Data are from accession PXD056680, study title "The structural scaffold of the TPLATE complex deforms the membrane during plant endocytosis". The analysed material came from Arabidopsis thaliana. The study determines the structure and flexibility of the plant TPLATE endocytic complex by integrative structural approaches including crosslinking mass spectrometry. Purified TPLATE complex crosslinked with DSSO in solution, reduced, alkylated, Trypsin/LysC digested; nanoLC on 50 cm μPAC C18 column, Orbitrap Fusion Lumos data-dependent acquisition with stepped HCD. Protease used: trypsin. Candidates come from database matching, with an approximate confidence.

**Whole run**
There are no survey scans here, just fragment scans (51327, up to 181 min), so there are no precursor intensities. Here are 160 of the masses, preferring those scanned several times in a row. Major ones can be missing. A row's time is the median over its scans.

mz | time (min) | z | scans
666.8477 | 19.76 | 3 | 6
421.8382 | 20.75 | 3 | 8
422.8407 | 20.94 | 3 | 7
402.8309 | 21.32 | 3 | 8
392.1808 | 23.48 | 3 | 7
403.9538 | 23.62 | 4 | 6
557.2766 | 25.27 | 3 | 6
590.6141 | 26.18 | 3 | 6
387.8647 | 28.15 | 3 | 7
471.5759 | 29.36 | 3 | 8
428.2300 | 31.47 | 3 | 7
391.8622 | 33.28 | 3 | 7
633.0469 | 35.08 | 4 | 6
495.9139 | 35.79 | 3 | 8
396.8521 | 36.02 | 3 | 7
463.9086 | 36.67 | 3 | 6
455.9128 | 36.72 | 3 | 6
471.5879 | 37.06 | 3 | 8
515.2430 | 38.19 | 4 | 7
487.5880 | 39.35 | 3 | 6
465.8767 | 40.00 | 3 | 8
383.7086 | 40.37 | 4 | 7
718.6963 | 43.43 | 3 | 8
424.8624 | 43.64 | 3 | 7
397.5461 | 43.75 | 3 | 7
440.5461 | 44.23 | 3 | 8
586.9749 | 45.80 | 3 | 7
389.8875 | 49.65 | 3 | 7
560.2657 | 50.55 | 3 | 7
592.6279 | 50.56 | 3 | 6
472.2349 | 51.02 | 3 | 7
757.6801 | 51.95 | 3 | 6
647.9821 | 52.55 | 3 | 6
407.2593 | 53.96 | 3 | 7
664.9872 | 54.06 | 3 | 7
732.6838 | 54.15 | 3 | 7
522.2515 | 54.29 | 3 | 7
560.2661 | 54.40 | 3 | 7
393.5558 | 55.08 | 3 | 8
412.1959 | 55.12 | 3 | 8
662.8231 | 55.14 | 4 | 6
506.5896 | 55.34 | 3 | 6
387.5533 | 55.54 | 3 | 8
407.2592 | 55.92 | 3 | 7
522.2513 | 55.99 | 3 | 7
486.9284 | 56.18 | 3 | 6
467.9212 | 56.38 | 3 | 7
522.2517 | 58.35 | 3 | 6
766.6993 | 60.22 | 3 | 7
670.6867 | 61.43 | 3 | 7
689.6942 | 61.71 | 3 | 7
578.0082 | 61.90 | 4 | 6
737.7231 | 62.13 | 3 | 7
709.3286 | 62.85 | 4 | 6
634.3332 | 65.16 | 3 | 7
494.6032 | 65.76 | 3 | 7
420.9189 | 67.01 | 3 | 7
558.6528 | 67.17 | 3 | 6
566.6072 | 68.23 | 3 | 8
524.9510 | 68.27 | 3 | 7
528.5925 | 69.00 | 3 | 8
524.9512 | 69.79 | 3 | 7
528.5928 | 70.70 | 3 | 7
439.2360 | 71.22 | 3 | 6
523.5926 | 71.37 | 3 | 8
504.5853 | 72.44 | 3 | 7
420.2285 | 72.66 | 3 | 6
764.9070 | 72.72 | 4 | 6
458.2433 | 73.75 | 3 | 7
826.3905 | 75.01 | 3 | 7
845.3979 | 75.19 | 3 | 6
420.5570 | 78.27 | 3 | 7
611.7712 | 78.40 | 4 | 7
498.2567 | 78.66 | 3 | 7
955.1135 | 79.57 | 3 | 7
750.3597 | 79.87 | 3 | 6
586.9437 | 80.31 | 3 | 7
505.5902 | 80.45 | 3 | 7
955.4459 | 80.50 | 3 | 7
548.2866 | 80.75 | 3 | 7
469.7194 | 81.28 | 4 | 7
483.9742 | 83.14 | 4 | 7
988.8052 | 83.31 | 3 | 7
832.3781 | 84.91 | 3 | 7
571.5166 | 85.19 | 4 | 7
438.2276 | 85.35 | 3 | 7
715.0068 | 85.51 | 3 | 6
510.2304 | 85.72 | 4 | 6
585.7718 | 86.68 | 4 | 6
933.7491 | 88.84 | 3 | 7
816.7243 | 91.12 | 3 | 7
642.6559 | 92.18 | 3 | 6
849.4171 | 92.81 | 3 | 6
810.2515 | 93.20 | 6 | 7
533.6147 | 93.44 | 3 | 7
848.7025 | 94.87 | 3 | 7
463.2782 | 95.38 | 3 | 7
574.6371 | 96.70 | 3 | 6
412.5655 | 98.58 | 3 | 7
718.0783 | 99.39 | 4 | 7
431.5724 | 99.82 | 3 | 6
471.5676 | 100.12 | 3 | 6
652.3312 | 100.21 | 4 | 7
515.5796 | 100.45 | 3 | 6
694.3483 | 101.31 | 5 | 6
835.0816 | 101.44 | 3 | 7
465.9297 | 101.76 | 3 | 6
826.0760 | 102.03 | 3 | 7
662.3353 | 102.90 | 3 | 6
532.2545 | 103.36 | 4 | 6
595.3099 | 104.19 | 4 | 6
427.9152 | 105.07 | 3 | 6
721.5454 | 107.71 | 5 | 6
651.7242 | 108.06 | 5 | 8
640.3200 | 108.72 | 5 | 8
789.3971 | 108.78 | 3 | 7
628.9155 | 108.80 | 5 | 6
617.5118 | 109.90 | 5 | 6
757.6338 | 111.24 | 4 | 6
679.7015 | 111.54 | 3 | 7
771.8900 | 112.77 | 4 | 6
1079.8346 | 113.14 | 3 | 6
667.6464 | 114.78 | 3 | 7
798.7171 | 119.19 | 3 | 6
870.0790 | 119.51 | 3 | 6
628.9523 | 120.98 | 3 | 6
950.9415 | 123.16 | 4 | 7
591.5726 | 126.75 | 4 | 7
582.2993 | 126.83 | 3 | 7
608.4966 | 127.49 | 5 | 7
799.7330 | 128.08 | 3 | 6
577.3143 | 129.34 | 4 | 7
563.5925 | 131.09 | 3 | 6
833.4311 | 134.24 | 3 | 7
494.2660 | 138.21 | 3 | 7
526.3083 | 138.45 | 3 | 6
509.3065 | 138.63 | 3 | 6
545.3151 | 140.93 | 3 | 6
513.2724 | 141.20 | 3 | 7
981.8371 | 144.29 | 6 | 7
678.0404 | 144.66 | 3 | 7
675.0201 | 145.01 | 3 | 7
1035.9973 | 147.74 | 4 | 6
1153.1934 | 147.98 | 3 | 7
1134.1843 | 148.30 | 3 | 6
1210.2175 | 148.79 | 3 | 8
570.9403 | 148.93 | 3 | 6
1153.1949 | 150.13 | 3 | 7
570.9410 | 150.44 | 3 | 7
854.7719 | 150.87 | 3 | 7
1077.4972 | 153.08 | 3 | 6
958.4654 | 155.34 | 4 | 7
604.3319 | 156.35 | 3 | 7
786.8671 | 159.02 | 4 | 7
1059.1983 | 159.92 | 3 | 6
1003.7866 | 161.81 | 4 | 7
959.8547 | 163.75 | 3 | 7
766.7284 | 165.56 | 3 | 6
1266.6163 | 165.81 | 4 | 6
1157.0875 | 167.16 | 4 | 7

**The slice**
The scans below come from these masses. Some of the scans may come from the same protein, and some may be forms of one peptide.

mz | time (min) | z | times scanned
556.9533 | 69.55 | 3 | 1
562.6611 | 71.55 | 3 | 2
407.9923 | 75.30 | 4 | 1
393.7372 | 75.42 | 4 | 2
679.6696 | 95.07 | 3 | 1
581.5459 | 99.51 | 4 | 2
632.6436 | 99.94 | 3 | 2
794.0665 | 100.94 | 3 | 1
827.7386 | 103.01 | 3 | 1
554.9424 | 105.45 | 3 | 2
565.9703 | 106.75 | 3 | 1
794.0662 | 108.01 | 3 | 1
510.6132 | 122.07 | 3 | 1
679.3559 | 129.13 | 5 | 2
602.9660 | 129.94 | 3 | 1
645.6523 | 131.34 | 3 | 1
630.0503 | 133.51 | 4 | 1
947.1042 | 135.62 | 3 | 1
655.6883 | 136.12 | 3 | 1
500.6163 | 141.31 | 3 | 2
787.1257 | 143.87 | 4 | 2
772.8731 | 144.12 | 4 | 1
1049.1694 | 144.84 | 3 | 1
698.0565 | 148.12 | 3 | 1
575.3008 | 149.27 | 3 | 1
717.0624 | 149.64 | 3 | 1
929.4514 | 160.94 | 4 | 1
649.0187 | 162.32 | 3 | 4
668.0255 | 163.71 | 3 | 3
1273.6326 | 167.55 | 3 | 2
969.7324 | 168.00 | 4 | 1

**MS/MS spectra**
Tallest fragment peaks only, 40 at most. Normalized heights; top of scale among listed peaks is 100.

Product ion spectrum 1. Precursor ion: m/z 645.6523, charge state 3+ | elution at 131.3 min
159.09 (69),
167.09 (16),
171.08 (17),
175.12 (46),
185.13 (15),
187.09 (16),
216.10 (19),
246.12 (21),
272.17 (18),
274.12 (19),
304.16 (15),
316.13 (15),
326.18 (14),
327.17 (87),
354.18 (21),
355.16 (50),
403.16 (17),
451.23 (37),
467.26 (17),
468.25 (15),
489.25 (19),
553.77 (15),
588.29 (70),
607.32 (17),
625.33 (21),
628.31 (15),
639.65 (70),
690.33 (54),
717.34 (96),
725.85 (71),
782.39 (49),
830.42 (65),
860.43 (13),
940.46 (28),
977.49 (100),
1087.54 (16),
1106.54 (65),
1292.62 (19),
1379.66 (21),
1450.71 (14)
Annotation: 175.12 -> y1, 304.16 -> y2, 451.23 -> y3, 588.29 -> y4, 717.34 -> y5, 830.42 -> y6, 977.49 -> y7, 489.25 -> y7 2+, 1106.54 -> y8, 553.77 -> y8 2+, 1292.62 -> y9, 1379.66 -> y10, 690.33 -> y10 2+, 725.85 -> y11 2+, 782.39 -> y12 2+, 860.43 -> y14 2+, 216.10 -> b2, 354.18 -> b4-H2O, 355.16 -> b4-NH3, 467.26 -> b5-H2O, 468.25 -> b5-NH3, 625.33 -> b7-H2O, 940.46 -> b9-H2O, 1087.54 -> b10-H2O, 639.65 -> prec-H2O 3+, 185.13 -> internal IA, 246.12 -> internal SW-CO, 274.12 -> internal SW, 316.13 -> internal WE, 403.16 -> internal SWE, 159.09 -> imm W
Peptide: QSGVIASWEFLEHFER
How sure: 0.99
Protein: Acetyl-CoA carboxylase 2 (ACC2, F4I1L3)

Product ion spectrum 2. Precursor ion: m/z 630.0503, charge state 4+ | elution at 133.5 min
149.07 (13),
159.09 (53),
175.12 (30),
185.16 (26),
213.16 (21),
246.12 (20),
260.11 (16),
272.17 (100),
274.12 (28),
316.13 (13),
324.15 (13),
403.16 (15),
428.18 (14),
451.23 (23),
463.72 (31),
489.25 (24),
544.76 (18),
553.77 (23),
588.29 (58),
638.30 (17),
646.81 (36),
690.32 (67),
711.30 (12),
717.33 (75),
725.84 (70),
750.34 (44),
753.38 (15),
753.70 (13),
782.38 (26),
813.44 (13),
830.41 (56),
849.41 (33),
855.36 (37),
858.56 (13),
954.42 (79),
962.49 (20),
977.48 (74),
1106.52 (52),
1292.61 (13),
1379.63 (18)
Against scan 1, the neutral mass is about 582.24 Da heavier. The peaks in common include that scan's y7, y7 2+, y8, y8 2+, y9, y10 2+, y11 2+ and y12 2+.
Annotation: 175.12 -> y1, 451.23 -> y3, 588.29 -> y4, 717.33 -> y5, 830.41 -> y6, 977.48 -> y7, 489.25 -> y7 2+, 1106.52 -> y8, 553.77 -> y8 2+, 1292.61 -> y9, 646.81 -> y9 2+, 1379.63 -> y10, 690.32 -> y10 2+, 725.84 -> y11 2+, 782.38 -> y12 2+, 260.11 -> b2, 711.30 -> b5, 855.36 -> b7, 428.18 -> b7 2+, 954.42 -> b8, 544.76 -> y8-H2O 2+, 638.30 -> y9-NH3 2+, 185.16 -> internal VI-CO, 213.16 -> internal VI, 246.12 -> internal SW-CO, 274.12 -> internal SW, 316.13 -> internal WE, 324.15 -> internal WH, 403.16 -> internal SWE, 159.09 -> imm W
Peptide: MQWHQSGVIASWEFLEHFER
How sure: 0.99
Protein: Acetyl-CoA carboxylase 2 (ACC2, F4I1L3)

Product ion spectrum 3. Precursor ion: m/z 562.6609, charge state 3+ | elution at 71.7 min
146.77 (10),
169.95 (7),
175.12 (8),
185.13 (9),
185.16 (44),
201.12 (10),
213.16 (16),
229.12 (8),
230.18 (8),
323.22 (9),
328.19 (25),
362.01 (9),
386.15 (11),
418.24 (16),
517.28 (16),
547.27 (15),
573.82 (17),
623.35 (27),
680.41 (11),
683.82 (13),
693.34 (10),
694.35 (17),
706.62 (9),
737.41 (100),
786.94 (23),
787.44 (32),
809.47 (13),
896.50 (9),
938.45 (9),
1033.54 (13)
Annotation: 809.47 -> y7, 1033.54 -> y9, 517.28 -> y9 2+, 573.82 -> y10 2+, 623.35 -> y11 2+, 737.41 -> y13 2+, 786.94 -> y14 2+, 213.16 -> b2, 328.19 -> b3, 185.16 -> a2, 201.12 -> internal LS, 229.12 -> internal DI, 787.44 -> y14 2+ isotope
Peptide: IVDIVLSHQGIIHKN
How sure: 0.99
Protein: Acetyl-CoA carboxylase 2 (ACC2, F4I1L3)

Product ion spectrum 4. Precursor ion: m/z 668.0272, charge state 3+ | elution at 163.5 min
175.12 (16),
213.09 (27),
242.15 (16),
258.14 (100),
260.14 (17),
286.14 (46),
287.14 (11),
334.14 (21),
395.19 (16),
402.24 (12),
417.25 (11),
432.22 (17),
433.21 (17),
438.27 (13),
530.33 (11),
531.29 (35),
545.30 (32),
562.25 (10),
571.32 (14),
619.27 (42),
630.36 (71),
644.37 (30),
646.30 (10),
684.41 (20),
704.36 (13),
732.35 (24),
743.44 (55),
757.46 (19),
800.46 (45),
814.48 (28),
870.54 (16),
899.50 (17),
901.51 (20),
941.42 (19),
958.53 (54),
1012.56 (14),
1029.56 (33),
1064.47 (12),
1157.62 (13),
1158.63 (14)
Annotation: 175.12 -> y1, 402.24 -> y3, 531.29 -> y4, 630.36 -> y5, 743.44 -> y6, 814.48 -> y7, 901.51 -> y8, 958.53 -> y9, 1029.56 -> y10, 1157.62 -> y11, 286.14 -> b2, 433.21 -> b3, 562.25 -> b4, 619.27 -> b5, 732.35 -> b6, 258.14 -> a2, 704.36 -> a6, 242.15 -> internal LQ, 334.14 -> internal FEG, 1158.63 -> y11 isotope
Peptide: [Carbamidomethyl]-DLFEGILQAGSAIVENLR
How sure: 0.70
Other possibilities: none of these (confidence 0.30)
Protein: Acetyl-CoA carboxylase 2 (ACC2, F4I1L3), if the peptide is right

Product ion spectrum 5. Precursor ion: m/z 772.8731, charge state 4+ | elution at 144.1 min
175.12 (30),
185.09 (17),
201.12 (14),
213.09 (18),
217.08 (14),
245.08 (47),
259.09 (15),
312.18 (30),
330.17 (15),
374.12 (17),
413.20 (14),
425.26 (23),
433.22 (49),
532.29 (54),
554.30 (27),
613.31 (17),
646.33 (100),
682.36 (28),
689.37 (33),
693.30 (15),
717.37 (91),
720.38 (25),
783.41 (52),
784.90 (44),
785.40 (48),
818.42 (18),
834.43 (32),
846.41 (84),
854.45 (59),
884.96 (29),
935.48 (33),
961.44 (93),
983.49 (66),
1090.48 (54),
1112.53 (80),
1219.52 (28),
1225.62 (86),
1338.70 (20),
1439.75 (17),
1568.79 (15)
Annotation: 175.12 -> y1, 312.18 -> y2, 425.26 -> y3, 554.30 -> y4, 682.36 -> y5, 783.41 -> y6, 854.45 -> y7, 983.49 -> y8, 1112.53 -> y9, 1225.62 -> y10, 613.31 -> y10 2+, 1338.70 -> y11, 1439.75 -> y12, 720.38 -> y12 2+, 1568.79 -> y13, 784.90 -> y13 2+, 834.43 -> y14 2+, 884.96 -> y15 2+, 935.48 -> y16 2+, 433.22 -> b3, 532.29 -> b4, 646.33 -> b5, 717.37 -> b6, 846.41 -> b7, 961.44 -> b8, 1090.48 -> b9, 1219.52 -> b10, 689.37 -> a6, 818.42 -> a7, 201.12 -> internal TV, 217.08 -> internal ED-CO, 245.08 -> internal ED, 259.09 -> internal EE, 330.17 -> internal TVE, 374.12 -> internal EDE, 785.40 -> y13 2+ isotope
Peptide: RFEVNAEDEETTVETILEEATQEIHR
How sure: 0.99
Protein: Acetyl-CoA carboxylase 2 (ACC2, F4I1L3)

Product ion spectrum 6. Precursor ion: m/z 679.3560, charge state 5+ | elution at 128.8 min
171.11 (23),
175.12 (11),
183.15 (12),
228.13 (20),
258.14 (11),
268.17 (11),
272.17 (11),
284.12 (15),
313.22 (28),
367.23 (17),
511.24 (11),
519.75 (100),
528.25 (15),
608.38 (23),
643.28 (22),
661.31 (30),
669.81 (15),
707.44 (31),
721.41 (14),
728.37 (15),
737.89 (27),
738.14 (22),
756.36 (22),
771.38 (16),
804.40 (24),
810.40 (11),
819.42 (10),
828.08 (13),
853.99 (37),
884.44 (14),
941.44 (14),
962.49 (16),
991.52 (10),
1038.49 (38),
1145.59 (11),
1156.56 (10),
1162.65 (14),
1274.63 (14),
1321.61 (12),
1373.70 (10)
Annotation: 175.12 -> y1, 528.25 -> y4, 643.28 -> y5, 756.36 -> y6, 941.44 -> y8, 1038.49 -> y9, 519.75 -> y9 2+, 1321.61 -> y12, 661.31 -> y12 2+, 171.11 -> b2, 228.13 -> b3, 608.38 -> b7, 707.44 -> b8, 268.17 -> internal GIP, 284.12 -> internal PAD, 367.23 -> internal PIGV
Peptide: LGGIPIGVVAVETQTVMH[Carbamidomethyl]VIPADPGQLDSHER
How sure: 0.25
Other possibilities: LGGIPIGVVAVE[Carbamidomethyl]TQTVMHVIPADPGQLDSHER (confidence 0.05); none of these (confidence 0.70)
Protein: Acetyl-CoA carboxylase 2 (ACC2, F4I1L3), if the peptide is right

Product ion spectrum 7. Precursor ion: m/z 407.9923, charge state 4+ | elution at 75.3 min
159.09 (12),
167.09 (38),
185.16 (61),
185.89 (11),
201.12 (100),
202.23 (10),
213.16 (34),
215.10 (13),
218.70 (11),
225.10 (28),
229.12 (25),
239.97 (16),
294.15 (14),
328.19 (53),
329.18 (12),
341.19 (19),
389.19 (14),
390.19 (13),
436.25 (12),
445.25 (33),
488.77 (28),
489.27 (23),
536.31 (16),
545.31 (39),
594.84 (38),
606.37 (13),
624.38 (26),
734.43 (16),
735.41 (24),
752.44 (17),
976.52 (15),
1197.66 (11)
Relative to scan 3, the neutral mass is about 57.02 Da lighter. Shared peaks include that scan's b2 and b3. Shifted by that mass, divided by the ion's charge: that scan's y7 to 752.44 (y6 here), y9 to 976.52 (y8 here), y9 2+ to 488.77 (y8 2+ here), y10 2+ to 545.31 (y9 2+ here), y11 2+ to 594.84 (y10 2+ here).
Annotation: 341.19 -> y2, 624.38 -> y5, 752.44 -> y6, 445.25 -> y7 2+, 976.52 -> y8, 488.77 -> y8 2+, 545.31 -> y9 2+, 594.84 -> y10 2+, 213.16 -> b2, 328.19 -> b3, 735.41 -> y6-NH3, 536.31 -> y9-H2O 2+, 185.16 -> a2, 201.12 -> internal LS, 215.10 -> internal VD, 225.10 -> internal SH, 229.12 -> internal DI
Peptide: IVDIVLSHQGIIH[Carbamidomethyl]K
How sure: 0.75
Other possibilities: none of these (confidence 0.25)
Protein: Acetyl-CoA carboxylase 2 (ACC2, F4I1L3), if the peptide is right

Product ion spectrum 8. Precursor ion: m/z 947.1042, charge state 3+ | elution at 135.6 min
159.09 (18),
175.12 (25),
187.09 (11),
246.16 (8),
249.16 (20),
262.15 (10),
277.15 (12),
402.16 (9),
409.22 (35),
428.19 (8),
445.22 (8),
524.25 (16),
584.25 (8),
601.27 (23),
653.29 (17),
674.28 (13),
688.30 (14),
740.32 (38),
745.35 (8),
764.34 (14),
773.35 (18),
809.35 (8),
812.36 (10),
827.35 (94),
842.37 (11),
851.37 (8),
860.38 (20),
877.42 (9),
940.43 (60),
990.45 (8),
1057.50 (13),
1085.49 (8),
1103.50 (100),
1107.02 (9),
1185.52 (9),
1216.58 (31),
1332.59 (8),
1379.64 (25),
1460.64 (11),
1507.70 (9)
Annotation: 175.12 -> y1, 246.16 -> y2, 409.22 -> y3, 524.25 -> y4, 653.29 -> y5, 740.32 -> y6, 827.35 -> y7, 940.43 -> y8, 1103.50 -> y9, 1216.58 -> y10, 1379.64 -> y11, 1507.70 -> y12, 990.45 -> y17 2+, 674.28 -> b6, 773.35 -> b7, 860.38 -> b8, 1185.52 -> b12, 1332.59 -> b13, 1460.64 -> b14, 809.35 -> y7-H2O, 1085.49 -> y9-H2O, 745.35 -> y12-H2O 2+, 842.37 -> b8-H2O, 249.16 -> internal YI-CO, 277.15 -> internal YI, 601.27 -> internal PGNGFQ, 159.09 -> imm W
Peptide: VGWSDEVSPGNGFQYIYLSSEDYAR
How sure: 0.99
Protein: a variant or close relative of Acetyl-CoA carboxylase 2 (ACC2, F4I1L3)

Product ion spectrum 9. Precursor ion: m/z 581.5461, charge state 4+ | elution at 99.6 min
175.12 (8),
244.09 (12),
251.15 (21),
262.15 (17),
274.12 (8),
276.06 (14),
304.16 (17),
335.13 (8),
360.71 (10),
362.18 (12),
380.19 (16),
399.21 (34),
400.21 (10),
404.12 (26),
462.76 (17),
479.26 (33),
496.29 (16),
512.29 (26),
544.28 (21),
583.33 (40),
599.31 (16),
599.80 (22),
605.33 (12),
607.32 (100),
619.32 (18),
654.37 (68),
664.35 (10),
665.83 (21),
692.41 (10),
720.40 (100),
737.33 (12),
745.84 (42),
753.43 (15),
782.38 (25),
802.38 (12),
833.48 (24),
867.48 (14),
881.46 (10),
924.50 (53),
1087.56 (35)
Annotation: 175.12 -> y1, 262.15 -> y2, 399.21 -> y3, 512.29 -> y4, 583.33 -> y5, 654.37 -> y6, 753.43 -> y7, 867.48 -> y8, 924.50 -> y9, 462.76 -> y9 2+, 1087.56 -> y10, 544.28 -> y10 2+, 665.83 -> y12 2+, 745.84 -> y13 2+, 802.38 -> y14 2+, 251.15 -> b2, 380.19 -> b3, 479.26 -> b4, 607.32 -> b5, 304.16 -> b5 2+, 720.40 -> b6, 360.71 -> b6 2+, 833.48 -> b7, 599.31 -> y11-H2O 2+, 599.80 -> y11-NH3 2+, 737.33 -> y13-NH3 2+, 362.18 -> b3-H2O, 692.41 -> a6, 244.09 -> internal DQ, 274.12 -> internal LC[Carbamidomethyl], 276.06 -> internal C[Carbamidomethyl]D, 335.13 -> internal YGN, 404.12 -> internal C[Carbamidomethyl]DQ
Peptide: HLEVQLLC[Carbamidomethyl]DQYGNVAALHSR
How sure: 0.99
Protein: a variant or close relative of Acetyl-CoA carboxylase 2 (ACC2, F4I1L3)

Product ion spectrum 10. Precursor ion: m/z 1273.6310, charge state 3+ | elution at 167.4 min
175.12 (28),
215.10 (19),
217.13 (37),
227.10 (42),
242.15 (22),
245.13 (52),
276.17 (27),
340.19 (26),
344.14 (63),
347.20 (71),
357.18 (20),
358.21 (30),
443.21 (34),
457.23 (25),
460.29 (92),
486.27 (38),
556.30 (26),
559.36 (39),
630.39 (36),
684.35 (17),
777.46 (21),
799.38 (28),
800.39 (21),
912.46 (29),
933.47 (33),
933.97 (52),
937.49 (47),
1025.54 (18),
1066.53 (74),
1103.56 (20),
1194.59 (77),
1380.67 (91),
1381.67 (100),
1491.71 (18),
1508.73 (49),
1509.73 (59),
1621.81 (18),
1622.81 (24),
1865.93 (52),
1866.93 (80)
Annotation: 175.12 -> y1, 276.17 -> y2, 347.20 -> y3, 460.29 -> y4, 559.36 -> y5, 630.39 -> y6, 777.46 -> y7, 937.49 -> y8, 1066.53 -> y9, 1194.59 -> y10, 1380.67 -> y11, 1508.73 -> y12, 1621.81 -> y13, 1865.93 -> y15, 933.47 -> y15 2+, 215.10 -> b2, 344.14 -> b3, 443.21 -> b4, 556.30 -> b5, 684.35 -> b6, 799.38 -> b7, 912.46 -> b8, 1491.71 -> y12-NH3, 1509.73 -> b13-H2O, 217.13 -> internal PF-CO, 227.10 -> internal PE, 242.15 -> internal LQ, 245.13 -> internal PF, 340.19 -> internal PEL, 357.18 -> internal LQD, 358.21 -> internal LPF, 457.23 -> internal DEVL, 486.27 -> internal PFLQ, 933.97 -> y15 2+ isotope, 1381.67 -> y11 isotope, 1622.81 -> y13 isotope, 1866.93 -> y15 isotope
Peptide: VDEVLQDLLNC[Carbamidomethyl]LDSPELPFLQWQEC[Carbamidomethyl]FAVLATR
How sure: 0.99
Protein: Acetyl-CoA carboxylase 2 (ACC2, F4I1L3)

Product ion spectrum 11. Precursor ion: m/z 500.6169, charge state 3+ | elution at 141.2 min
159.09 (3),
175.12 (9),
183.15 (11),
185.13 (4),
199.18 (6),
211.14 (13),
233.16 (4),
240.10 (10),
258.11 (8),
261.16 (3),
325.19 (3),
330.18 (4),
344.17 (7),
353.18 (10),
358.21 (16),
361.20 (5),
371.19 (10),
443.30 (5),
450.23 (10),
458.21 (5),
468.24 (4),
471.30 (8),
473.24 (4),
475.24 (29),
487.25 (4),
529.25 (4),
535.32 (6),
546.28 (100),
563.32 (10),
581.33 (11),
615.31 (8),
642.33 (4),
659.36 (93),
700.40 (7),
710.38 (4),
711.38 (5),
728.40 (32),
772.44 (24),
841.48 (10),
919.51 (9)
Annotation: 175.12 -> y1, 361.20 -> y2, 475.24 -> y3, 546.28 -> y4, 659.36 -> y5, 330.18 -> y5 2+, 772.44 -> y6, 919.51 -> y7, 258.11 -> b2, 371.19 -> b3, 468.24 -> b4, 581.33 -> b5, 728.40 -> b6, 841.48 -> b7, 344.17 -> y2-NH3, 458.21 -> y3-NH3, 529.25 -> y4-NH3, 642.33 -> y5-NH3, 240.10 -> b2-H2O, 353.18 -> b3-H2O, 450.23 -> b4-H2O, 563.32 -> b5-H2O, 710.38 -> b6-H2O, 711.38 -> b6-NH3, 700.40 -> a6, 183.15 -> internal LP-CO, 185.13 -> internal IA, 211.14 -> internal LP, 233.16 -> internal LF-CO, 261.16 -> internal LF, 358.21 -> internal PLF, 471.30 -> internal LPLF, 159.09 -> imm W
Peptide: EQLPLFIIANWR
How sure: 0.99
Protein: Acetyl-CoA carboxylase 2 (ACC2, F4I1L3)

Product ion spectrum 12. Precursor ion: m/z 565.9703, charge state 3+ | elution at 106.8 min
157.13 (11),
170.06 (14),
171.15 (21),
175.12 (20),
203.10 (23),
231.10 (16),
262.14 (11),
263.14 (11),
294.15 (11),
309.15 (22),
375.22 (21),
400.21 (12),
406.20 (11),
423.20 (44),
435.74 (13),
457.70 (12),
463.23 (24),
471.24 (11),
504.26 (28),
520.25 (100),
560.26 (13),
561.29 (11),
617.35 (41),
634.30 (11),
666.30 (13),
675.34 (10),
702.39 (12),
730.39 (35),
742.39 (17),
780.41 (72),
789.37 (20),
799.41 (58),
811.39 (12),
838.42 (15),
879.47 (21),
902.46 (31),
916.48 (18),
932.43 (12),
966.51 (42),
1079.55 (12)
Annotation: 262.14 -> y2, 375.22 -> y3, 504.26 -> y4, 617.35 -> y5, 780.41 -> y6, 879.47 -> y7, 966.51 -> y8, 294.15 -> b2, 423.20 -> b3, 520.25 -> b4, 309.15 -> b5 2+, 730.39 -> b6, 916.48 -> b8, 1079.55 -> b9, 742.39 -> y13-H2O 2+, 799.41 -> b7-H2O, 400.21 -> b7-H2O 2+, 702.39 -> a6, 263.14 -> internal VY, 406.20 -> internal YLE, 471.24 -> internal LELD
Peptide: H[Carbamidomethyl]VEPPLSVYLELDK
How sure: 0.40
Other possibilities: [Carbamidomethyl]-HVEPPLSVYLELDK (confidence 0.35); none of these (confidence 0.25)
Protein: Acetyl-CoA carboxylase 2 (ACC2, F4I1L3), if the peptide is right

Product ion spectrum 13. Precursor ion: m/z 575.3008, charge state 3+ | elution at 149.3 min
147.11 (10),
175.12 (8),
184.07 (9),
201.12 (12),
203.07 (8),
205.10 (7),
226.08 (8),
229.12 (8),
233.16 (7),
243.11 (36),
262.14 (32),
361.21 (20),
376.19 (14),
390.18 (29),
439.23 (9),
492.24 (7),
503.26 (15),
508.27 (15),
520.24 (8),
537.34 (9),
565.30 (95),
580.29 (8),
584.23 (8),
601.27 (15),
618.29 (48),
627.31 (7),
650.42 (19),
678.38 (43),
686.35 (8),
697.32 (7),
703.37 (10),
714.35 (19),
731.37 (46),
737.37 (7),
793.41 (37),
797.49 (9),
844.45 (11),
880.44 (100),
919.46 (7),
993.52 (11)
Annotation: 147.11 -> y1, 262.14 -> y2, 361.21 -> y3, 508.27 -> y4, 565.30 -> y5, 678.38 -> y6, 793.41 -> y7, 880.44 -> y8, 993.52 -> y9, 243.11 -> b2, 390.18 -> b3, 503.26 -> b4, 618.29 -> b5, 731.37 -> b6, 844.45 -> b7, 226.08 -> b2-NH3, 714.35 -> b6-NH3, 703.37 -> a6, 201.12 -> internal LS, 203.07 -> internal SD, 205.10 -> internal GF, 229.12 -> internal LD, 376.19 -> internal FLD
Peptide: NQFLDLLSDIGFVDK
How sure: 0.99
Protein: DExH-box ATP-dependent RNA helicase DExH1 (At2g35920, F4ILR7)

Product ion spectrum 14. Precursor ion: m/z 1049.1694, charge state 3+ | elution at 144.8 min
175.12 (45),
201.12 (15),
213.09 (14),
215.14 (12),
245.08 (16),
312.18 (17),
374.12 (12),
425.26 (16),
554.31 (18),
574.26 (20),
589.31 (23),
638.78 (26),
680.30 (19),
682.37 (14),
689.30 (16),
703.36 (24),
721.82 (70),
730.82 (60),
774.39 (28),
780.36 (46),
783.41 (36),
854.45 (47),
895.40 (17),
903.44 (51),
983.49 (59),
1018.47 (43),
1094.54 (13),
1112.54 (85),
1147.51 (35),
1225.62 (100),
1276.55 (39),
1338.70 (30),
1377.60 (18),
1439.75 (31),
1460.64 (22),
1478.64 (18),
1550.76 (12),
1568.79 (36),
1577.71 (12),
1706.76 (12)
Annotation: 175.12 -> y1, 312.18 -> y2, 425.26 -> y3, 554.31 -> y4, 682.37 -> y5, 783.41 -> y6, 854.45 -> y7, 983.49 -> y8, 1112.54 -> y9, 1225.62 -> y10, 1338.70 -> y11, 1439.75 -> y12, 1568.79 -> y13, 589.31 -> b4, 703.36 -> b5, 774.39 -> b6, 903.44 -> b7, 1018.47 -> b8, 1147.51 -> b9, 574.26 -> b9 2+, 1276.55 -> b10, 638.78 -> b10 2+, 1377.60 -> b11, 689.30 -> b11 2+, 1478.64 -> b12, 1577.71 -> b13, 1706.76 -> b14, 680.30 -> b11-H2O 2+, 1460.64 -> b12-H2O, 730.82 -> b12-H2O 2+, 780.36 -> b13-H2O 2+, 895.40 -> b15-H2O 2+, 201.12 -> internal TV, 215.14 -> internal TI, 245.08 -> internal ED, 374.12 -> internal EDE
Peptide: RFE[Carbamidomethyl]VNAEDEETTVETILEEATQEIHR
How sure: 0.40
Other possibilities: [Carbamidomethyl]-RFEVNAEDEETTVETILEEATQEIHR (confidence 0.15); none of these (confidence 0.45)
Protein: Acetyl-CoA carboxylase 2 (ACC2, F4I1L3), if the peptide is right

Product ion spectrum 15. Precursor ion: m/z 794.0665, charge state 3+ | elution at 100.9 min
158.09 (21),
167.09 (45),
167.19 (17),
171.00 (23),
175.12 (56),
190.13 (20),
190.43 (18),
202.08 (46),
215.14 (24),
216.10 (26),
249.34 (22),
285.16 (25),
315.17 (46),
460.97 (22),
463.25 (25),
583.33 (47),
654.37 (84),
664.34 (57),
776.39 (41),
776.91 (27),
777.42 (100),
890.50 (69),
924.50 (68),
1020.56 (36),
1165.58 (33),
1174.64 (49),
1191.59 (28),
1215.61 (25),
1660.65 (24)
Annotation: 175.12 -> y1, 583.33 -> y5, 654.37 -> y6, 924.50 -> y9, 1215.61 -> y11, 664.34 -> b5, 777.42 -> b6, 890.50 -> b7, 1165.58 -> b9, 158.09 -> y1-NH3, 167.09 -> a1, 285.16 -> internal NVA
Peptide: H[Carbamidomethyl]LEVQLLC[Carbamidomethyl]DQYGNVAALHSR
How sure: 0.25
Other possibilities: [Carbamidomethyl]-HLEVQLLC[Carbamidomethyl]DQYGNVAALHSR (confidence 0.05); HLE[Carbamidomethyl]VQLLC[Carbamidomethyl]DQYGNVAALHSR (confidence 0.05); none of these (confidence 0.65)
Protein: a variant or close relative of Acetyl-CoA carboxylase 2 (ACC2, F4I1L3), if the peptide is right

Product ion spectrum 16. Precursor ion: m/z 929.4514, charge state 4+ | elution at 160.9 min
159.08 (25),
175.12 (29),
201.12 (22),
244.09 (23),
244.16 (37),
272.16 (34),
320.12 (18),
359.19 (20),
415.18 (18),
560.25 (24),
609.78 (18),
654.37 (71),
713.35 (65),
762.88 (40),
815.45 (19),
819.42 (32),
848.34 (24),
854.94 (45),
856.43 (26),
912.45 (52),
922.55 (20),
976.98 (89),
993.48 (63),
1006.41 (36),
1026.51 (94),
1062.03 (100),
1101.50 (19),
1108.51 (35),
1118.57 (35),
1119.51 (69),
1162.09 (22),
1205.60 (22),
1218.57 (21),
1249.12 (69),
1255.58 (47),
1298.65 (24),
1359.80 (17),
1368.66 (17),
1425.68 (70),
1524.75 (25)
Annotation: nothing assigned
Peptide: none found

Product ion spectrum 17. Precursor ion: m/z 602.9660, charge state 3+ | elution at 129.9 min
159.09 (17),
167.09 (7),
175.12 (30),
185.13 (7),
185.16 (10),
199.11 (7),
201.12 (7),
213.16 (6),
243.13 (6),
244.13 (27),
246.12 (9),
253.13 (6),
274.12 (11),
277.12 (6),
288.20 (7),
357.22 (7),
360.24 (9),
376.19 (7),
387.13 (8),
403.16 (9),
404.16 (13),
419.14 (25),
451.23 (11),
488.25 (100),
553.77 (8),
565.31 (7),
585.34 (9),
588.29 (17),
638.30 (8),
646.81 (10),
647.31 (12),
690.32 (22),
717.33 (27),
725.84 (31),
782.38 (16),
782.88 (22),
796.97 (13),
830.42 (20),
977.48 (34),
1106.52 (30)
Relative to scan 1, this peptide measures about 128.06 Da lighter. Recurring here: that scan's y3, y4, y5, y8, y8 2+, y10 2+, y11 2+ and y12 2+.
Annotation: 175.12 -> y1, 451.23 -> y3, 588.29 -> y4, 717.33 -> y5, 1106.52 -> y8, 553.77 -> y8 2+, 646.81 -> y9 2+, 690.32 -> y10 2+, 725.84 -> y11 2+, 782.38 -> y12 2+, 244.13 -> b3, 977.48 -> b9, 638.30 -> y9-NH3 2+, 185.13 -> internal IA, 185.16 -> internal VI-CO, 213.16 -> internal VI, 243.13 -> internal LE, 246.12 -> internal SW-CO, 274.12 -> internal SW, 277.12 -> internal EF, 403.16 -> internal SWE, 159.09 -> imm W, 647.31 -> y9 2+ isotope, 782.88 -> y12 2+ isotope
Peptide: SGVIASWEFLEHFER
How sure: 0.99
Protein: Acetyl-CoA carboxylase 2 (ACC2, F4I1L3)

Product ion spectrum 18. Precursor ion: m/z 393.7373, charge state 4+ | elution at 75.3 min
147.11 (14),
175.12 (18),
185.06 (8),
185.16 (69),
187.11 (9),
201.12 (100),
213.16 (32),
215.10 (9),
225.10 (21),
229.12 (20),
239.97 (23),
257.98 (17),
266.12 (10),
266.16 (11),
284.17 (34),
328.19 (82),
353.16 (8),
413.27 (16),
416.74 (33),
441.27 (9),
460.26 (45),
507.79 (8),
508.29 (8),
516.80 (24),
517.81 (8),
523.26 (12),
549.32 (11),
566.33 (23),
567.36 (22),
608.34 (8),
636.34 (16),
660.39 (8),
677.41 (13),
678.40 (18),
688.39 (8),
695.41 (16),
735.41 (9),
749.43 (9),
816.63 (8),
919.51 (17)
Against scan 3, this peptide measures about 114.04 Da lighter. Shared peaks include that scan's b2 and b3. Shifted by that mass, divided by the ion's charge: scan 3's y7 to 695.41 (y6 here), y9 to 919.51 (y8 here), y9 2+ to 460.26 (y8 2+ here), y10 2+ to 516.80 (y9 2+ here), y11 2+ to 566.33 (y10 2+ here).
Annotation: 147.11 -> y1, 284.17 -> y2, 567.36 -> y5, 695.41 -> y6, 416.74 -> y7 2+, 919.51 -> y8, 460.26 -> y8 2+, 516.80 -> y9 2+, 566.33 -> y10 2+, 213.16 -> b2, 328.19 -> b3, 441.27 -> b4, 266.16 -> y2-H2O, 678.40 -> y6-NH3, 507.79 -> y9-H2O 2+, 185.16 -> a2, 413.27 -> a4, 187.11 -> internal VD-CO, 201.12 -> internal LS, 215.10 -> internal VD, 225.10 -> internal SH, 229.12 -> internal DI, 266.12 -> internal HQ, 353.16 -> internal SHQ, 508.29 -> y9-H2O 2+ isotope
Peptide: IVDIVLSHQGIIHK
How sure: 0.99
Protein: Acetyl-CoA carboxylase 2 (ACC2, F4I1L3)

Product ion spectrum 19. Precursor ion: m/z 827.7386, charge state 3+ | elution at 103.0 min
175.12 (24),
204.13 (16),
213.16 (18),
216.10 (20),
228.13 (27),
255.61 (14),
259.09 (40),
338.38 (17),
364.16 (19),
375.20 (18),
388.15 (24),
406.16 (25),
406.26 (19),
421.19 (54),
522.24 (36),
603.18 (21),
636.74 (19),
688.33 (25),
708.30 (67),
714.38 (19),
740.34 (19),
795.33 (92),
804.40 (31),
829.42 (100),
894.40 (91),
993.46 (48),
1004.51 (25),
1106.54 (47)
Annotation: 204.13 -> y2, 364.16 -> y3, 421.19 -> y4, 522.24 -> y5, 708.30 -> y7, 795.33 -> y8, 894.40 -> y9, 993.46 -> y10, 1106.54 -> y11, 259.09 -> b2, 406.16 -> b3, 388.15 -> b3-H2O, 213.16 -> internal VL, 216.10 -> internal SQ, 228.13 -> internal LN, 375.20 -> internal FLN
Peptide: EEFLNSVSQNQVLVVSGETGC[Carbamidomethyl]GK
How sure: 0.99
Protein: DExH-box ATP-dependent RNA helicase DExH1 (At2g35920, F4ILR7)

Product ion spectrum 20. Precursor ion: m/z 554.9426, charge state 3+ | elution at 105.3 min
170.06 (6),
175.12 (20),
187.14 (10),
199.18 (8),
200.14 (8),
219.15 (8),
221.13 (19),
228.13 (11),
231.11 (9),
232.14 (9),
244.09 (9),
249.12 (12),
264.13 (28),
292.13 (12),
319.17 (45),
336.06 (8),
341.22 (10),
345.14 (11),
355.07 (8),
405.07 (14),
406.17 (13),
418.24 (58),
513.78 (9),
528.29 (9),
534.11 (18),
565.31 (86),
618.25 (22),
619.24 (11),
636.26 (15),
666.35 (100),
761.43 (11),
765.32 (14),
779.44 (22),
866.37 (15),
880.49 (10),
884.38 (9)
Annotation: 175.12 -> y1, 232.14 -> y2, 319.17 -> y3, 418.24 -> y4, 565.31 -> y5, 666.35 -> y6, 779.44 -> y7, 880.49 -> y8, 292.13 -> b2, 406.17 -> b3, 636.26 -> b5, 884.38 -> b7, 761.43 -> y7-H2O, 618.25 -> b5-H2O, 765.32 -> b6-H2O, 866.37 -> b7-H2O, 264.13 -> a2, 221.13 -> internal TF-CO, 231.11 -> internal TF-H2O, 244.09 -> internal NE, 249.12 -> internal TF, 345.14 -> internal NET
Peptide: [Carbamidomethyl]-AYNETFTLTFVSGR
How sure: 0.70
Other possibilities: none of these (confidence 0.30)
Protein: Acetyl-CoA carboxylase 2 (ACC2, F4I1L3) (or a close relative), if the peptide is right

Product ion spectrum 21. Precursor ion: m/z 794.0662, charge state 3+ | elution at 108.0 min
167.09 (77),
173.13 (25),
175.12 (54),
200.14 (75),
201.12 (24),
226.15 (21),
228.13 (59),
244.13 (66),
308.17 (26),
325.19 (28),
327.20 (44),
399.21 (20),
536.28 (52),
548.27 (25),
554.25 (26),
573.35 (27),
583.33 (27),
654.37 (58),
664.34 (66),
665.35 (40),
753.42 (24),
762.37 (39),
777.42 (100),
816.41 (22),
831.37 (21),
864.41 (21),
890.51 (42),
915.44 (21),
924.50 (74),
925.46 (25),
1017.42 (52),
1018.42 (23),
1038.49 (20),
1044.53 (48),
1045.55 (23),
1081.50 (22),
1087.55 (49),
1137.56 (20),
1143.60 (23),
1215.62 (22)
Relative to scan 9, this peptide measures about 57.02 Da heavier. Shared peaks include that scan's y1, y3, y5, y6, y7, y9 and y10. Moved by the same mass: that scan's b2 to 308.17, b4 to 536.28, b5 to 664.34, b6 to 777.42, b7 to 890.51.
Annotation: 175.12 -> y1, 399.21 -> y3, 583.33 -> y5, 654.37 -> y6, 753.42 -> y7, 924.50 -> y9, 1087.55 -> y10, 1215.62 -> y11, 308.17 -> b2, 536.28 -> b4, 664.34 -> b5, 777.42 -> b6, 890.51 -> b7, 167.09 -> a1, 200.14 -> internal VQ-CO, 228.13 -> internal VQ
Peptide: H[Carbamidomethyl]LEVQLLC[Carbamidomethyl]DQYGNVAALHSR
How sure: 0.55
Other possibilities: [Carbamidomethyl]-HLEVQLLC[Carbamidomethyl]DQYGNVAALHSR (confidence 0.20); none of these (confidence 0.25)
Protein: a variant or close relative of Acetyl-CoA carboxylase 2 (ACC2, F4I1L3), if the peptide is right

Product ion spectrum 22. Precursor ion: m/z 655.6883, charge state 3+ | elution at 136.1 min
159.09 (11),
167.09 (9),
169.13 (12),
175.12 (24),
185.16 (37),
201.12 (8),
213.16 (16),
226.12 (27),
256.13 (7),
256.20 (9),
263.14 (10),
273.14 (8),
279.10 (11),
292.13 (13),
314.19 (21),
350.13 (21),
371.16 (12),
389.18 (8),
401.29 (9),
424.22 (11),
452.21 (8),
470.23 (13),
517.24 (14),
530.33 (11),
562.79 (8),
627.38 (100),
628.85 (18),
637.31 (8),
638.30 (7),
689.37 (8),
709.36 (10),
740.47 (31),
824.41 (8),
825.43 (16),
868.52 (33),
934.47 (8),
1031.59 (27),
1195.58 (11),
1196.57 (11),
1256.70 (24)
Annotation: 175.12 -> y1, 401.29 -> y3, 530.33 -> y4, 627.38 -> y5, 314.19 -> y5 2+, 740.47 -> y6, 868.52 -> y7, 1031.59 -> y8, 1256.70 -> y10, 628.85 -> y10 2+, 213.16 -> b2, 709.36 -> b6, 934.47 -> b8, 185.16 -> a2, 226.12 -> internal PQ, 279.10 -> internal YD, 292.13 -> internal QY, 350.13 -> internal YDA, 389.18 -> internal PQY, 517.24 -> internal PQYQ
Peptide: VIYDAFPQYQLPEIIR
How sure: 0.99
Protein: DExH-box ATP-dependent RNA helicase DExH1 (At2g35920, F4ILR7)

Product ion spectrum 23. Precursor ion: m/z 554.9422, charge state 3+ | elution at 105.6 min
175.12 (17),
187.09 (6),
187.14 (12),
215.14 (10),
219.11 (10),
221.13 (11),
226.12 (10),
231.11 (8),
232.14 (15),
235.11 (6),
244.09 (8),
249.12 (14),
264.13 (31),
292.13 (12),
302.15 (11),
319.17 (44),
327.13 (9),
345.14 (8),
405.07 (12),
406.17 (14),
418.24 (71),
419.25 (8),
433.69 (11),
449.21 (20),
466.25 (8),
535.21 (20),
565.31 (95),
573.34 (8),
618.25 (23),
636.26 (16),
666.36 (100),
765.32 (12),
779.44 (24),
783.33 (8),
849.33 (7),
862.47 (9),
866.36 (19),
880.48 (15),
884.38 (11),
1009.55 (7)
Annotation: 175.12 -> y1, 232.14 -> y2, 319.17 -> y3, 418.24 -> y4, 565.31 -> y5, 666.36 -> y6, 779.44 -> y7, 880.48 -> y8, 292.13 -> b2, 406.17 -> b3, 535.21 -> b4, 636.26 -> b5, 783.33 -> b6, 884.38 -> b7, 302.15 -> y3-NH3, 862.47 -> y8-H2O, 1009.55 -> y9-H2O, 618.25 -> b5-H2O, 765.32 -> b6-H2O, 866.36 -> b7-H2O, 264.13 -> a2, 187.14 -> internal TL-CO, 215.14 -> internal TL, 221.13 -> internal TF-CO, 231.11 -> internal TF-H2O, 244.09 -> internal NE, 249.12 -> internal TF, 327.13 -> internal NET-H2O, 345.14 -> internal NET
Peptide: [Carbamidomethyl]-AYNETFTLTFVSGR
How sure: 0.70
Other possibilities: none of these (confidence 0.30)
Protein: Acetyl-CoA carboxylase 2 (ACC2, F4I1L3) (or a close relative), if the peptide is right

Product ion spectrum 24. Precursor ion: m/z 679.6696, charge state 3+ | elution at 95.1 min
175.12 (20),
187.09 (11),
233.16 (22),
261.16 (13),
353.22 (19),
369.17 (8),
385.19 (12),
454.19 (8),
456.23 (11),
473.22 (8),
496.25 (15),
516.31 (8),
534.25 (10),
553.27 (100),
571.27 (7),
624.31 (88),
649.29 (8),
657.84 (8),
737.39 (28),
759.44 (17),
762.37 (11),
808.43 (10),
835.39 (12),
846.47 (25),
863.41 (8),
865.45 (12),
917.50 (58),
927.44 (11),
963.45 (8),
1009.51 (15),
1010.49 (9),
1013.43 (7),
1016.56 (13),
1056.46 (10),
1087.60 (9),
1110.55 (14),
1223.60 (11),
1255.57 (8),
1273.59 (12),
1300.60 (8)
Annotation: 175.12 -> y1, 496.25 -> y4, 553.27 -> y5, 624.31 -> y6, 737.39 -> y7, 808.43 -> y8, 865.45 -> y9, 1009.51 -> y11, 1110.55 -> y12, 571.27 -> b6, 927.44 -> b9, 1300.60 -> b14, 454.19 -> b5-H2O, 1010.49 -> b10-H2O
Peptide: EDGLGVENLTGSGAIAGAYSR
How sure: 0.99
Protein: Acetyl-CoA carboxylase 2 (ACC2, F4I1L3)

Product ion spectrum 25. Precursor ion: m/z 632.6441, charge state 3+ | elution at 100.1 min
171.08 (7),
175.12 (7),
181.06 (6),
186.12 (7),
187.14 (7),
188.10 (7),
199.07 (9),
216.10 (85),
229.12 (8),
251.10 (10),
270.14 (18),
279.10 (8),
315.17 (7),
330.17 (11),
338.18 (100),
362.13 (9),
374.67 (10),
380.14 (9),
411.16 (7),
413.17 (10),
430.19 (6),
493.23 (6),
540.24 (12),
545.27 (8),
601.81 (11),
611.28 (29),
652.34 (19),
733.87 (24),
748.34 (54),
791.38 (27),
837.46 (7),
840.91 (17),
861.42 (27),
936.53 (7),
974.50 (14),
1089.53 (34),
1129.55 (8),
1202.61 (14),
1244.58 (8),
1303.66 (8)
Annotation: 175.12 -> y1, 338.18 -> y2, 540.24 -> y4, 611.28 -> y5, 748.34 -> y6, 374.67 -> y6 2+, 861.42 -> y7, 974.50 -> y8, 1089.53 -> y9, 545.27 -> y9 2+, 1202.61 -> y10, 601.81 -> y10 2+, 1303.66 -> y11, 652.34 -> y11 2+, 733.87 -> y12 2+, 791.38 -> y13 2+, 840.91 -> y14 2+, 216.10 -> b2, 315.17 -> b3, 430.19 -> b4, 199.07 -> b2-NH3, 413.17 -> b4-NH3, 188.10 -> a2, 229.12 -> internal ID, 251.10 -> internal DY-CO, 279.10 -> internal DY, 330.17 -> internal TID, 362.13 -> internal DYT-H2O, 380.14 -> internal DYT, 411.16 -> internal HASD, 493.23 -> internal DYTI
Peptide: TNVDYTIDLLHASDYR
How sure: 0.99
Protein: Acetyl-CoA carboxylase 2 (ACC2, F4I1L3) (or a close relative)

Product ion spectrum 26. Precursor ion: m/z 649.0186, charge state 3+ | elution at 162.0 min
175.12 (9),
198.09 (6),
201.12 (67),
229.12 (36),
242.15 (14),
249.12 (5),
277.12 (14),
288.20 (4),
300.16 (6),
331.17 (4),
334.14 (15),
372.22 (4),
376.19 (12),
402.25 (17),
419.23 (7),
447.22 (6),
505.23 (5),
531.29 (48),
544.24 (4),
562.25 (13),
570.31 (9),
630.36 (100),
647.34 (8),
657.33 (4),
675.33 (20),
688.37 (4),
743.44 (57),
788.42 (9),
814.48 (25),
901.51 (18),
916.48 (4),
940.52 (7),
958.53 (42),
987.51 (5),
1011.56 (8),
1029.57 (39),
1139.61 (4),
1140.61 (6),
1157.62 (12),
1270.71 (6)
Annotation: 175.12 -> y1, 288.20 -> y2, 402.25 -> y3, 531.29 -> y4, 630.36 -> y5, 743.44 -> y6, 372.22 -> y6 2+, 814.48 -> y7, 901.51 -> y8, 958.53 -> y9, 1029.57 -> y10, 1157.62 -> y11, 1270.71 -> y12, 229.12 -> b2, 376.19 -> b3, 505.23 -> b4, 562.25 -> b5, 675.33 -> b6, 788.42 -> b7, 916.48 -> b8, 987.51 -> b9, 940.52 -> y9-H2O, 1011.56 -> y10-H2O, 1139.61 -> y11-H2O, 1140.61 -> y11-NH3, 570.31 -> y11-H2O 2+, 544.24 -> b5-H2O, 657.33 -> b6-H2O, 201.12 -> a2, 647.34 -> a6, 242.15 -> internal LQ, 249.12 -> internal FE-CO, 277.12 -> internal FE, 300.16 -> internal EGI, 334.14 -> internal FEG, 447.22 -> internal LFEG
Peptide: DLFEGILQAGSAIVENLR
How sure: 0.99
Protein: Acetyl-CoA carboxylase 2 (ACC2, F4I1L3)

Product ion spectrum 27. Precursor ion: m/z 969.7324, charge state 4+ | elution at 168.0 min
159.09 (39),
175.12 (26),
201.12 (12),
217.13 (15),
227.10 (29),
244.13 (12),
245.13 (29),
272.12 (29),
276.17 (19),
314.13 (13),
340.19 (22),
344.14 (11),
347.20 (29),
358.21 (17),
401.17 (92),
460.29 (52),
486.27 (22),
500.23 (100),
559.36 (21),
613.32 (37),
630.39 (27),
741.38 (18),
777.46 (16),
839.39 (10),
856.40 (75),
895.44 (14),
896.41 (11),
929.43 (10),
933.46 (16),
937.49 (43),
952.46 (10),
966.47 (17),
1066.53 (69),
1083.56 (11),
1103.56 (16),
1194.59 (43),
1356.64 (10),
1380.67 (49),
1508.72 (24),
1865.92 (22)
Against scan 10, this peptide measures about 57.03 Da heavier. Shared peaks include scan 10's y7, y8, y9, y10, y11, y12, y15 and y15 2+. Moved by the same mass: that scan's b2 to 272.12, b3 to 401.17, b4 to 500.23, b5 to 613.32, b6 to 741.38.
Annotation: 175.12 -> y1, 276.17 -> y2, 347.20 -> y3, 460.29 -> y4, 559.36 -> y5, 630.39 -> y6, 777.46 -> y7, 937.49 -> y8, 1066.53 -> y9, 1194.59 -> y10, 1380.67 -> y11, 1508.72 -> y12, 1865.92 -> y15, 933.46 -> y15 2+, 272.12 -> b2, 401.17 -> b3, 500.23 -> b4, 613.32 -> b5, 741.38 -> b6, 856.40 -> b7, 1356.64 -> b11, 952.46 -> b8-NH3, 244.13 -> a2, 217.13 -> internal PF-CO, 227.10 -> internal PE, 245.13 -> internal PF, 314.13 -> internal SPE, 340.19 -> internal PEL, 344.14 -> internal DEV, 358.21 -> internal LPF, 486.27 -> internal PFLQ, 159.09 -> imm W
Peptide: [Carbamidomethyl]-VDEVLQDLLNC[Carbamidomethyl]LDSPELPFLQWQEC[Carbamidomethyl]FAVLATR
How sure: 0.70
Other possibilities: none of these (confidence 0.30)
Protein: Acetyl-CoA carboxylase 2 (ACC2, F4I1L3), if the peptide is right

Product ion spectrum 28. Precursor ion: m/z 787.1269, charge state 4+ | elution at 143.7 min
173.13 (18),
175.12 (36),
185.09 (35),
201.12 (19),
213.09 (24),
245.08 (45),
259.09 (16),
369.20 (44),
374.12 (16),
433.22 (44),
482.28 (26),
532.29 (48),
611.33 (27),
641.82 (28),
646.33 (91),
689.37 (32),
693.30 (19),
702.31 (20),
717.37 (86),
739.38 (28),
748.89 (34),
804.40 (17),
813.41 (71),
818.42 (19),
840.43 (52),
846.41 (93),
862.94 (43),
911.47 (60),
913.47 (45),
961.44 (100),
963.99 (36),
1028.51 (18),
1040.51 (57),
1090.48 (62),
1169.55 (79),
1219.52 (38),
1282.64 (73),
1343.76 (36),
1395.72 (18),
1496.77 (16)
Relative to scan 5, this peptide measures about 57.02 Da heavier. Shared peaks include that scan's b4, b5, b6, b7, b8, b9, b10 and y1. Shifted by that mass: scan 5's y2 to 369.20, y3 to 482.28, y4 to 611.33, y5 to 739.38, y6 to 840.43.
Annotation: 175.12 -> y1, 369.20 -> y2, 482.28 -> y3, 611.33 -> y4, 739.38 -> y5, 840.43 -> y6, 911.47 -> y7, 1040.51 -> y8, 1169.55 -> y9, 1282.64 -> y10, 641.82 -> y10 2+, 1395.72 -> y11, 1496.77 -> y12, 748.89 -> y12 2+, 813.41 -> y13 2+, 862.94 -> y14 2+, 913.47 -> y15 2+, 963.99 -> y16 2+, 1028.51 -> y17 2+, 433.22 -> b3, 532.29 -> b4, 646.33 -> b5, 717.37 -> b6, 846.41 -> b7, 961.44 -> b8, 1090.48 -> b9, 1219.52 -> b10, 804.40 -> y13-H2O 2+, 702.31 -> b12-H2O 2+, 689.37 -> a6, 818.42 -> a7, 173.13 -> internal TV-CO, 201.12 -> internal TV, 245.08 -> internal ED, 259.09 -> internal EE, 374.12 -> internal EDE
Peptide: RFEVNAEDEETTVETILEEATQEIH[Carbamidomethyl]R
How sure: 0.90
Protein: Acetyl-CoA carboxylase 2 (ACC2, F4I1L3)

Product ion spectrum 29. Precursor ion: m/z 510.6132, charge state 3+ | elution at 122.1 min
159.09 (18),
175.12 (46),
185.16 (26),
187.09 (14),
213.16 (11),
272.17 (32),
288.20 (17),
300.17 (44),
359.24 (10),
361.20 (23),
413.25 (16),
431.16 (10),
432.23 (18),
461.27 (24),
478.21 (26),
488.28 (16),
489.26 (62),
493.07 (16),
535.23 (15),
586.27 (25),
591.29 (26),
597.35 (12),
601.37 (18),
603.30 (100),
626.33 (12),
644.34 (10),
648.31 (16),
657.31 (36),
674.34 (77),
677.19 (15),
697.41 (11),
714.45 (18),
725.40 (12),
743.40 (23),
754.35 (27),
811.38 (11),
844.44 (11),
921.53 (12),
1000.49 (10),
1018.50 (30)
Annotation: 175.12 -> y1, 361.20 -> y2, 432.23 -> y3, 489.26 -> y4, 603.30 -> y5, 674.34 -> y6, 844.44 -> y8, 1018.50 -> y10, 300.17 -> b2, 413.25 -> b3, 743.40 -> b7, 586.27 -> y5-NH3, 657.31 -> y6-NH3, 1000.49 -> y10-H2O, 725.40 -> b7-H2O, 272.17 -> a2, 185.16 -> internal LV-CO, 213.16 -> internal LV, 159.09 -> imm W
Peptide: LWLVSSGLANGAWR
How sure: 0.99
Protein: Acetyl-CoA carboxylase 2 (ACC2, F4I1L3)

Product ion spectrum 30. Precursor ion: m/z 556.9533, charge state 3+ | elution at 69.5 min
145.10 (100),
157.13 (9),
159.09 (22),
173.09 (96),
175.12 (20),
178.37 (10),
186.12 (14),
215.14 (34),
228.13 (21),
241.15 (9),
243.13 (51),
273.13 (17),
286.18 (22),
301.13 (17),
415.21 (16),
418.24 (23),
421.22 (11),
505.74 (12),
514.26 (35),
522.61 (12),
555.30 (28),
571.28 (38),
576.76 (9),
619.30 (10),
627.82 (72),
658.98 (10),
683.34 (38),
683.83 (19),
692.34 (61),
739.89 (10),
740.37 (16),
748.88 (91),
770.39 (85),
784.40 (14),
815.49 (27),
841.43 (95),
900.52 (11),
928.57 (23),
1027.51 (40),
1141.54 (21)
Annotation: 175.12 -> y1, 418.24 -> y4, 555.30 -> y5, 770.39 -> y7, 841.43 -> y8, 421.22 -> y8 2+, 1027.51 -> y9, 514.26 -> y9 2+, 1141.54 -> y10, 571.28 -> y10 2+, 627.82 -> y11 2+, 692.34 -> y12 2+, 748.88 -> y13 2+, 784.40 -> y14 2+, 173.09 -> b2, 286.18 -> b3, 415.21 -> b4, 505.74 -> y9-NH3 2+, 619.30 -> y11-NH3 2+, 683.34 -> y12-H2O 2+, 683.83 -> y12-NH3 2+, 739.89 -> y13-H2O 2+, 740.37 -> y13-NH3 2+, 145.10 -> a2, 215.14 -> internal LE-CO, 228.13 -> internal LN, 243.13 -> internal LE, 273.13 -> internal NW-CO, 301.13 -> internal NW, 159.09 -> imm W
Peptide: TALELNWASQHSGVR
How sure: 0.99
Protein: Acetyl-CoA carboxylase 2 (ACC2, F4I1L3)

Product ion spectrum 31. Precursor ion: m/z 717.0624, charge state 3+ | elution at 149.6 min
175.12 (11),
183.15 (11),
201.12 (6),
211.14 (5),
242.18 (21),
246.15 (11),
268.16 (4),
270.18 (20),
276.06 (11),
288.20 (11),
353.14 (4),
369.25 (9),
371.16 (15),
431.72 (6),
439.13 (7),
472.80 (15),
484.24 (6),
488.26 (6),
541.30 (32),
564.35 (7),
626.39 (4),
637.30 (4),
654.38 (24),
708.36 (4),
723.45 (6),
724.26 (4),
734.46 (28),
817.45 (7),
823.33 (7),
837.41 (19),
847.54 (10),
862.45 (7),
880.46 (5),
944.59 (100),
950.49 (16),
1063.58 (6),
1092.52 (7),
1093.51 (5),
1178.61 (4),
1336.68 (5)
Annotation: 175.12 -> y1, 288.20 -> y2, 564.35 -> y4, 734.46 -> y6, 847.54 -> y7, 944.59 -> y8, 472.80 -> y8 2+, 270.18 -> b2, 369.25 -> b3, 541.30 -> b5, 654.38 -> b6, 817.45 -> b7, 242.18 -> a2, 626.39 -> a6, 183.15 -> internal IP-CO, 211.14 -> internal IP, 268.16 -> internal PLG, 276.06 -> internal C[Carbamidomethyl]D, 439.13 -> internal YC[Carbamidomethyl]D
Peptide: [Carbamidomethyl]-VIVGDLYC[Carbamidomethyl]DIPLGLYIIR
How sure: 0.70
Other possibilities: none of these (confidence 0.30)
Protein: Sm-like protein LSM1A (LSM1A, Q945P8), if the peptide is right

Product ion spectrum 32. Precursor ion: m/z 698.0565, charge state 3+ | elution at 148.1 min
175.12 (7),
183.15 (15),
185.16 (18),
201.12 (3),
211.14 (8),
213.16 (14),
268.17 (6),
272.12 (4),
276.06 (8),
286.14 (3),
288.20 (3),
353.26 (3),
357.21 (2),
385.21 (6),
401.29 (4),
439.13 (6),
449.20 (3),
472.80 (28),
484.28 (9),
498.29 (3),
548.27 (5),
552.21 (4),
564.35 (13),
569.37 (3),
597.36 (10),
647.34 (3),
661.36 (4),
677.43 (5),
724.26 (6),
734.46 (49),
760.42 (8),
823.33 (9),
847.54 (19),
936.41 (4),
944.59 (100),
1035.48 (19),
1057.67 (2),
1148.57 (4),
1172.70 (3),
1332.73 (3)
Annotation: 175.12 -> y1, 288.20 -> y2, 401.29 -> y3, 564.35 -> y4, 677.43 -> y5, 734.46 -> y6, 847.54 -> y7, 944.59 -> y8, 472.80 -> y8 2+, 1057.67 -> y9, 1172.70 -> y10, 1332.73 -> y11, 213.16 -> b2, 484.28 -> b5, 597.36 -> b6, 760.42 -> b7, 1035.48 -> b9, 1148.57 -> b10, 185.16 -> a2, 569.37 -> a6, 183.15 -> internal IP-CO, 211.14 -> internal IP, 268.17 -> internal PLG, 272.12 -> internal VGD, 276.06 -> internal C[Carbamidomethyl]D, 286.14 -> internal GDL, 385.21 -> internal IVGD, 439.13 -> internal YC[Carbamidomethyl]D, 449.20 -> internal GDLY, 552.21 -> internal DLYC[Carbamidomethyl]
Peptide: VIVGDLYC[Carbamidomethyl]DIPLGLYIIR
How sure: 0.99
Protein: Sm-like protein LSM1A (LSM1A, Q945P8)

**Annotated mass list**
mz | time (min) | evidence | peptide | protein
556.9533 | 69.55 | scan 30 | TALELNWASQHSGVR | ACC2
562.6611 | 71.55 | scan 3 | IVDIVLSHQGIIHKN | ACC2
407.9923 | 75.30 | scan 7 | IVDIVLSHQGIIH[Carbamidomethyl]K (uncertain) | ACC2, if the peptide is right
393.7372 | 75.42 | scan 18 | IVDIVLSHQGIIHK | ACC2
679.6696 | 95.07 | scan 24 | EDGLGVENLTGSGAIAGAYSR | ACC2
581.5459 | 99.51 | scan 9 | HLEVQLLC[Carbamidomethyl]DQYGNVAALHSR | a variant or close relative of ACC2
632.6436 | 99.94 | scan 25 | TNVDYTIDLLHASDYR | ACC2 (or a close relative)
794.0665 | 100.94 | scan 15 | H[Carbamidomethyl]LEVQLLC[Carbamidomethyl]DQYGNVAALHSR (only a guess) | a variant or close relative of ACC2, if the peptide is right
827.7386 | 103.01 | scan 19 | EEFLNSVSQNQVLVVSGETGC[Carbamidomethyl]GK | At2g35920
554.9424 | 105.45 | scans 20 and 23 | [Carbamidomethyl]-AYNETFTLTFVSGR (uncertain) | ACC2 (or a close relative), if the peptide is right
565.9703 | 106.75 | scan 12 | H[Carbamidomethyl]VEPPLSVYLELDK (only a guess) | ACC2, if the peptide is right
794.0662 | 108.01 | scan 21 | H[Carbamidomethyl]LEVQLLC[Carbamidomethyl]DQYGNVAALHSR (uncertain) | a variant or close relative of ACC2, if the peptide is right
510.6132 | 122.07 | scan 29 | LWLVSSGLANGAWR | ACC2
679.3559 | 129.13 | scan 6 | LGGIPIGVVAVETQTVMH[Carbamidomethyl]VIPADPGQLDSHER (only a guess) | ACC2, if the peptide is right
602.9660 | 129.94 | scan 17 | SGVIASWEFLEHFER | ACC2
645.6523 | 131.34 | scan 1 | QSGVIASWEFLEHFER | ACC2
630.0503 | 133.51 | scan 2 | MQWHQSGVIASWEFLEHFER | ACC2
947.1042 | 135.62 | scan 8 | VGWSDEVSPGNGFQYIYLSSEDYAR | a variant or close relative of ACC2
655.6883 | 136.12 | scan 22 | VIYDAFPQYQLPEIIR | At2g35920
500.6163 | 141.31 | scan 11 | EQLPLFIIANWR | ACC2
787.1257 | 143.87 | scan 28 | RFEVNAEDEETTVETILEEATQEIH[Carbamidomethyl]R | ACC2
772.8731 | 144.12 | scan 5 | RFEVNAEDEETTVETILEEATQEIHR | ACC2
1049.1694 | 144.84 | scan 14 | RFE[Carbamidomethyl]VNAEDEETTVETILEEATQEIHR (only a guess) | ACC2, if the peptide is right
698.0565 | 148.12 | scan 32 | VIVGDLYC[Carbamidomethyl]DIPLGLYIIR | LSM1A
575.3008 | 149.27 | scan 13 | NQFLDLLSDIGFVDK | At2g35920
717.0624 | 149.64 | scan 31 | [Carbamidomethyl]-VIVGDLYC[Carbamidomethyl]DIPLGLYIIR (uncertain) | LSM1A, if the peptide is right
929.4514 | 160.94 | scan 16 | unknown | -
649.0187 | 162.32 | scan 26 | DLFEGILQAGSAIVENLR | ACC2
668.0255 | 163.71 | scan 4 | [Carbamidomethyl]-DLFEGILQAGSAIVENLR (uncertain) | ACC2, if the peptide is right
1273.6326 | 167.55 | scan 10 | VDEVLQDLLNC[Carbamidomethyl]LDSPELPFLQWQEC[Carbamidomethyl]FAVLATR | ACC2
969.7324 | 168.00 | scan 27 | [Carbamidomethyl]-VDEVLQDLLNC[Carbamidomethyl]LDSPELPFLQWQEC[Carbamidomethyl]FAVLATR (uncertain) | ACC2, if the peptide is right

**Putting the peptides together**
- Scans 1, 2, 3, 5, 8, 9, 10, 11, 17, 18, 24, 25, 26, 28, 29 and 30: 15 peptides of Acetyl-CoA carboxylase 2 (ACC2, F4I1L3) or of its close relatives. Scans 4, 6, 7, 12, 14, 15, 20, 21, 23 and 27 may belong here too.
- Scans 13, 19 and 22: 3 peptides of DExH-box ATP-dependent RNA helicase DExH1 (At2g35920, F4ILR7). These scans cover residues 235-257, 634-649 and 813-827 of its 995 residues.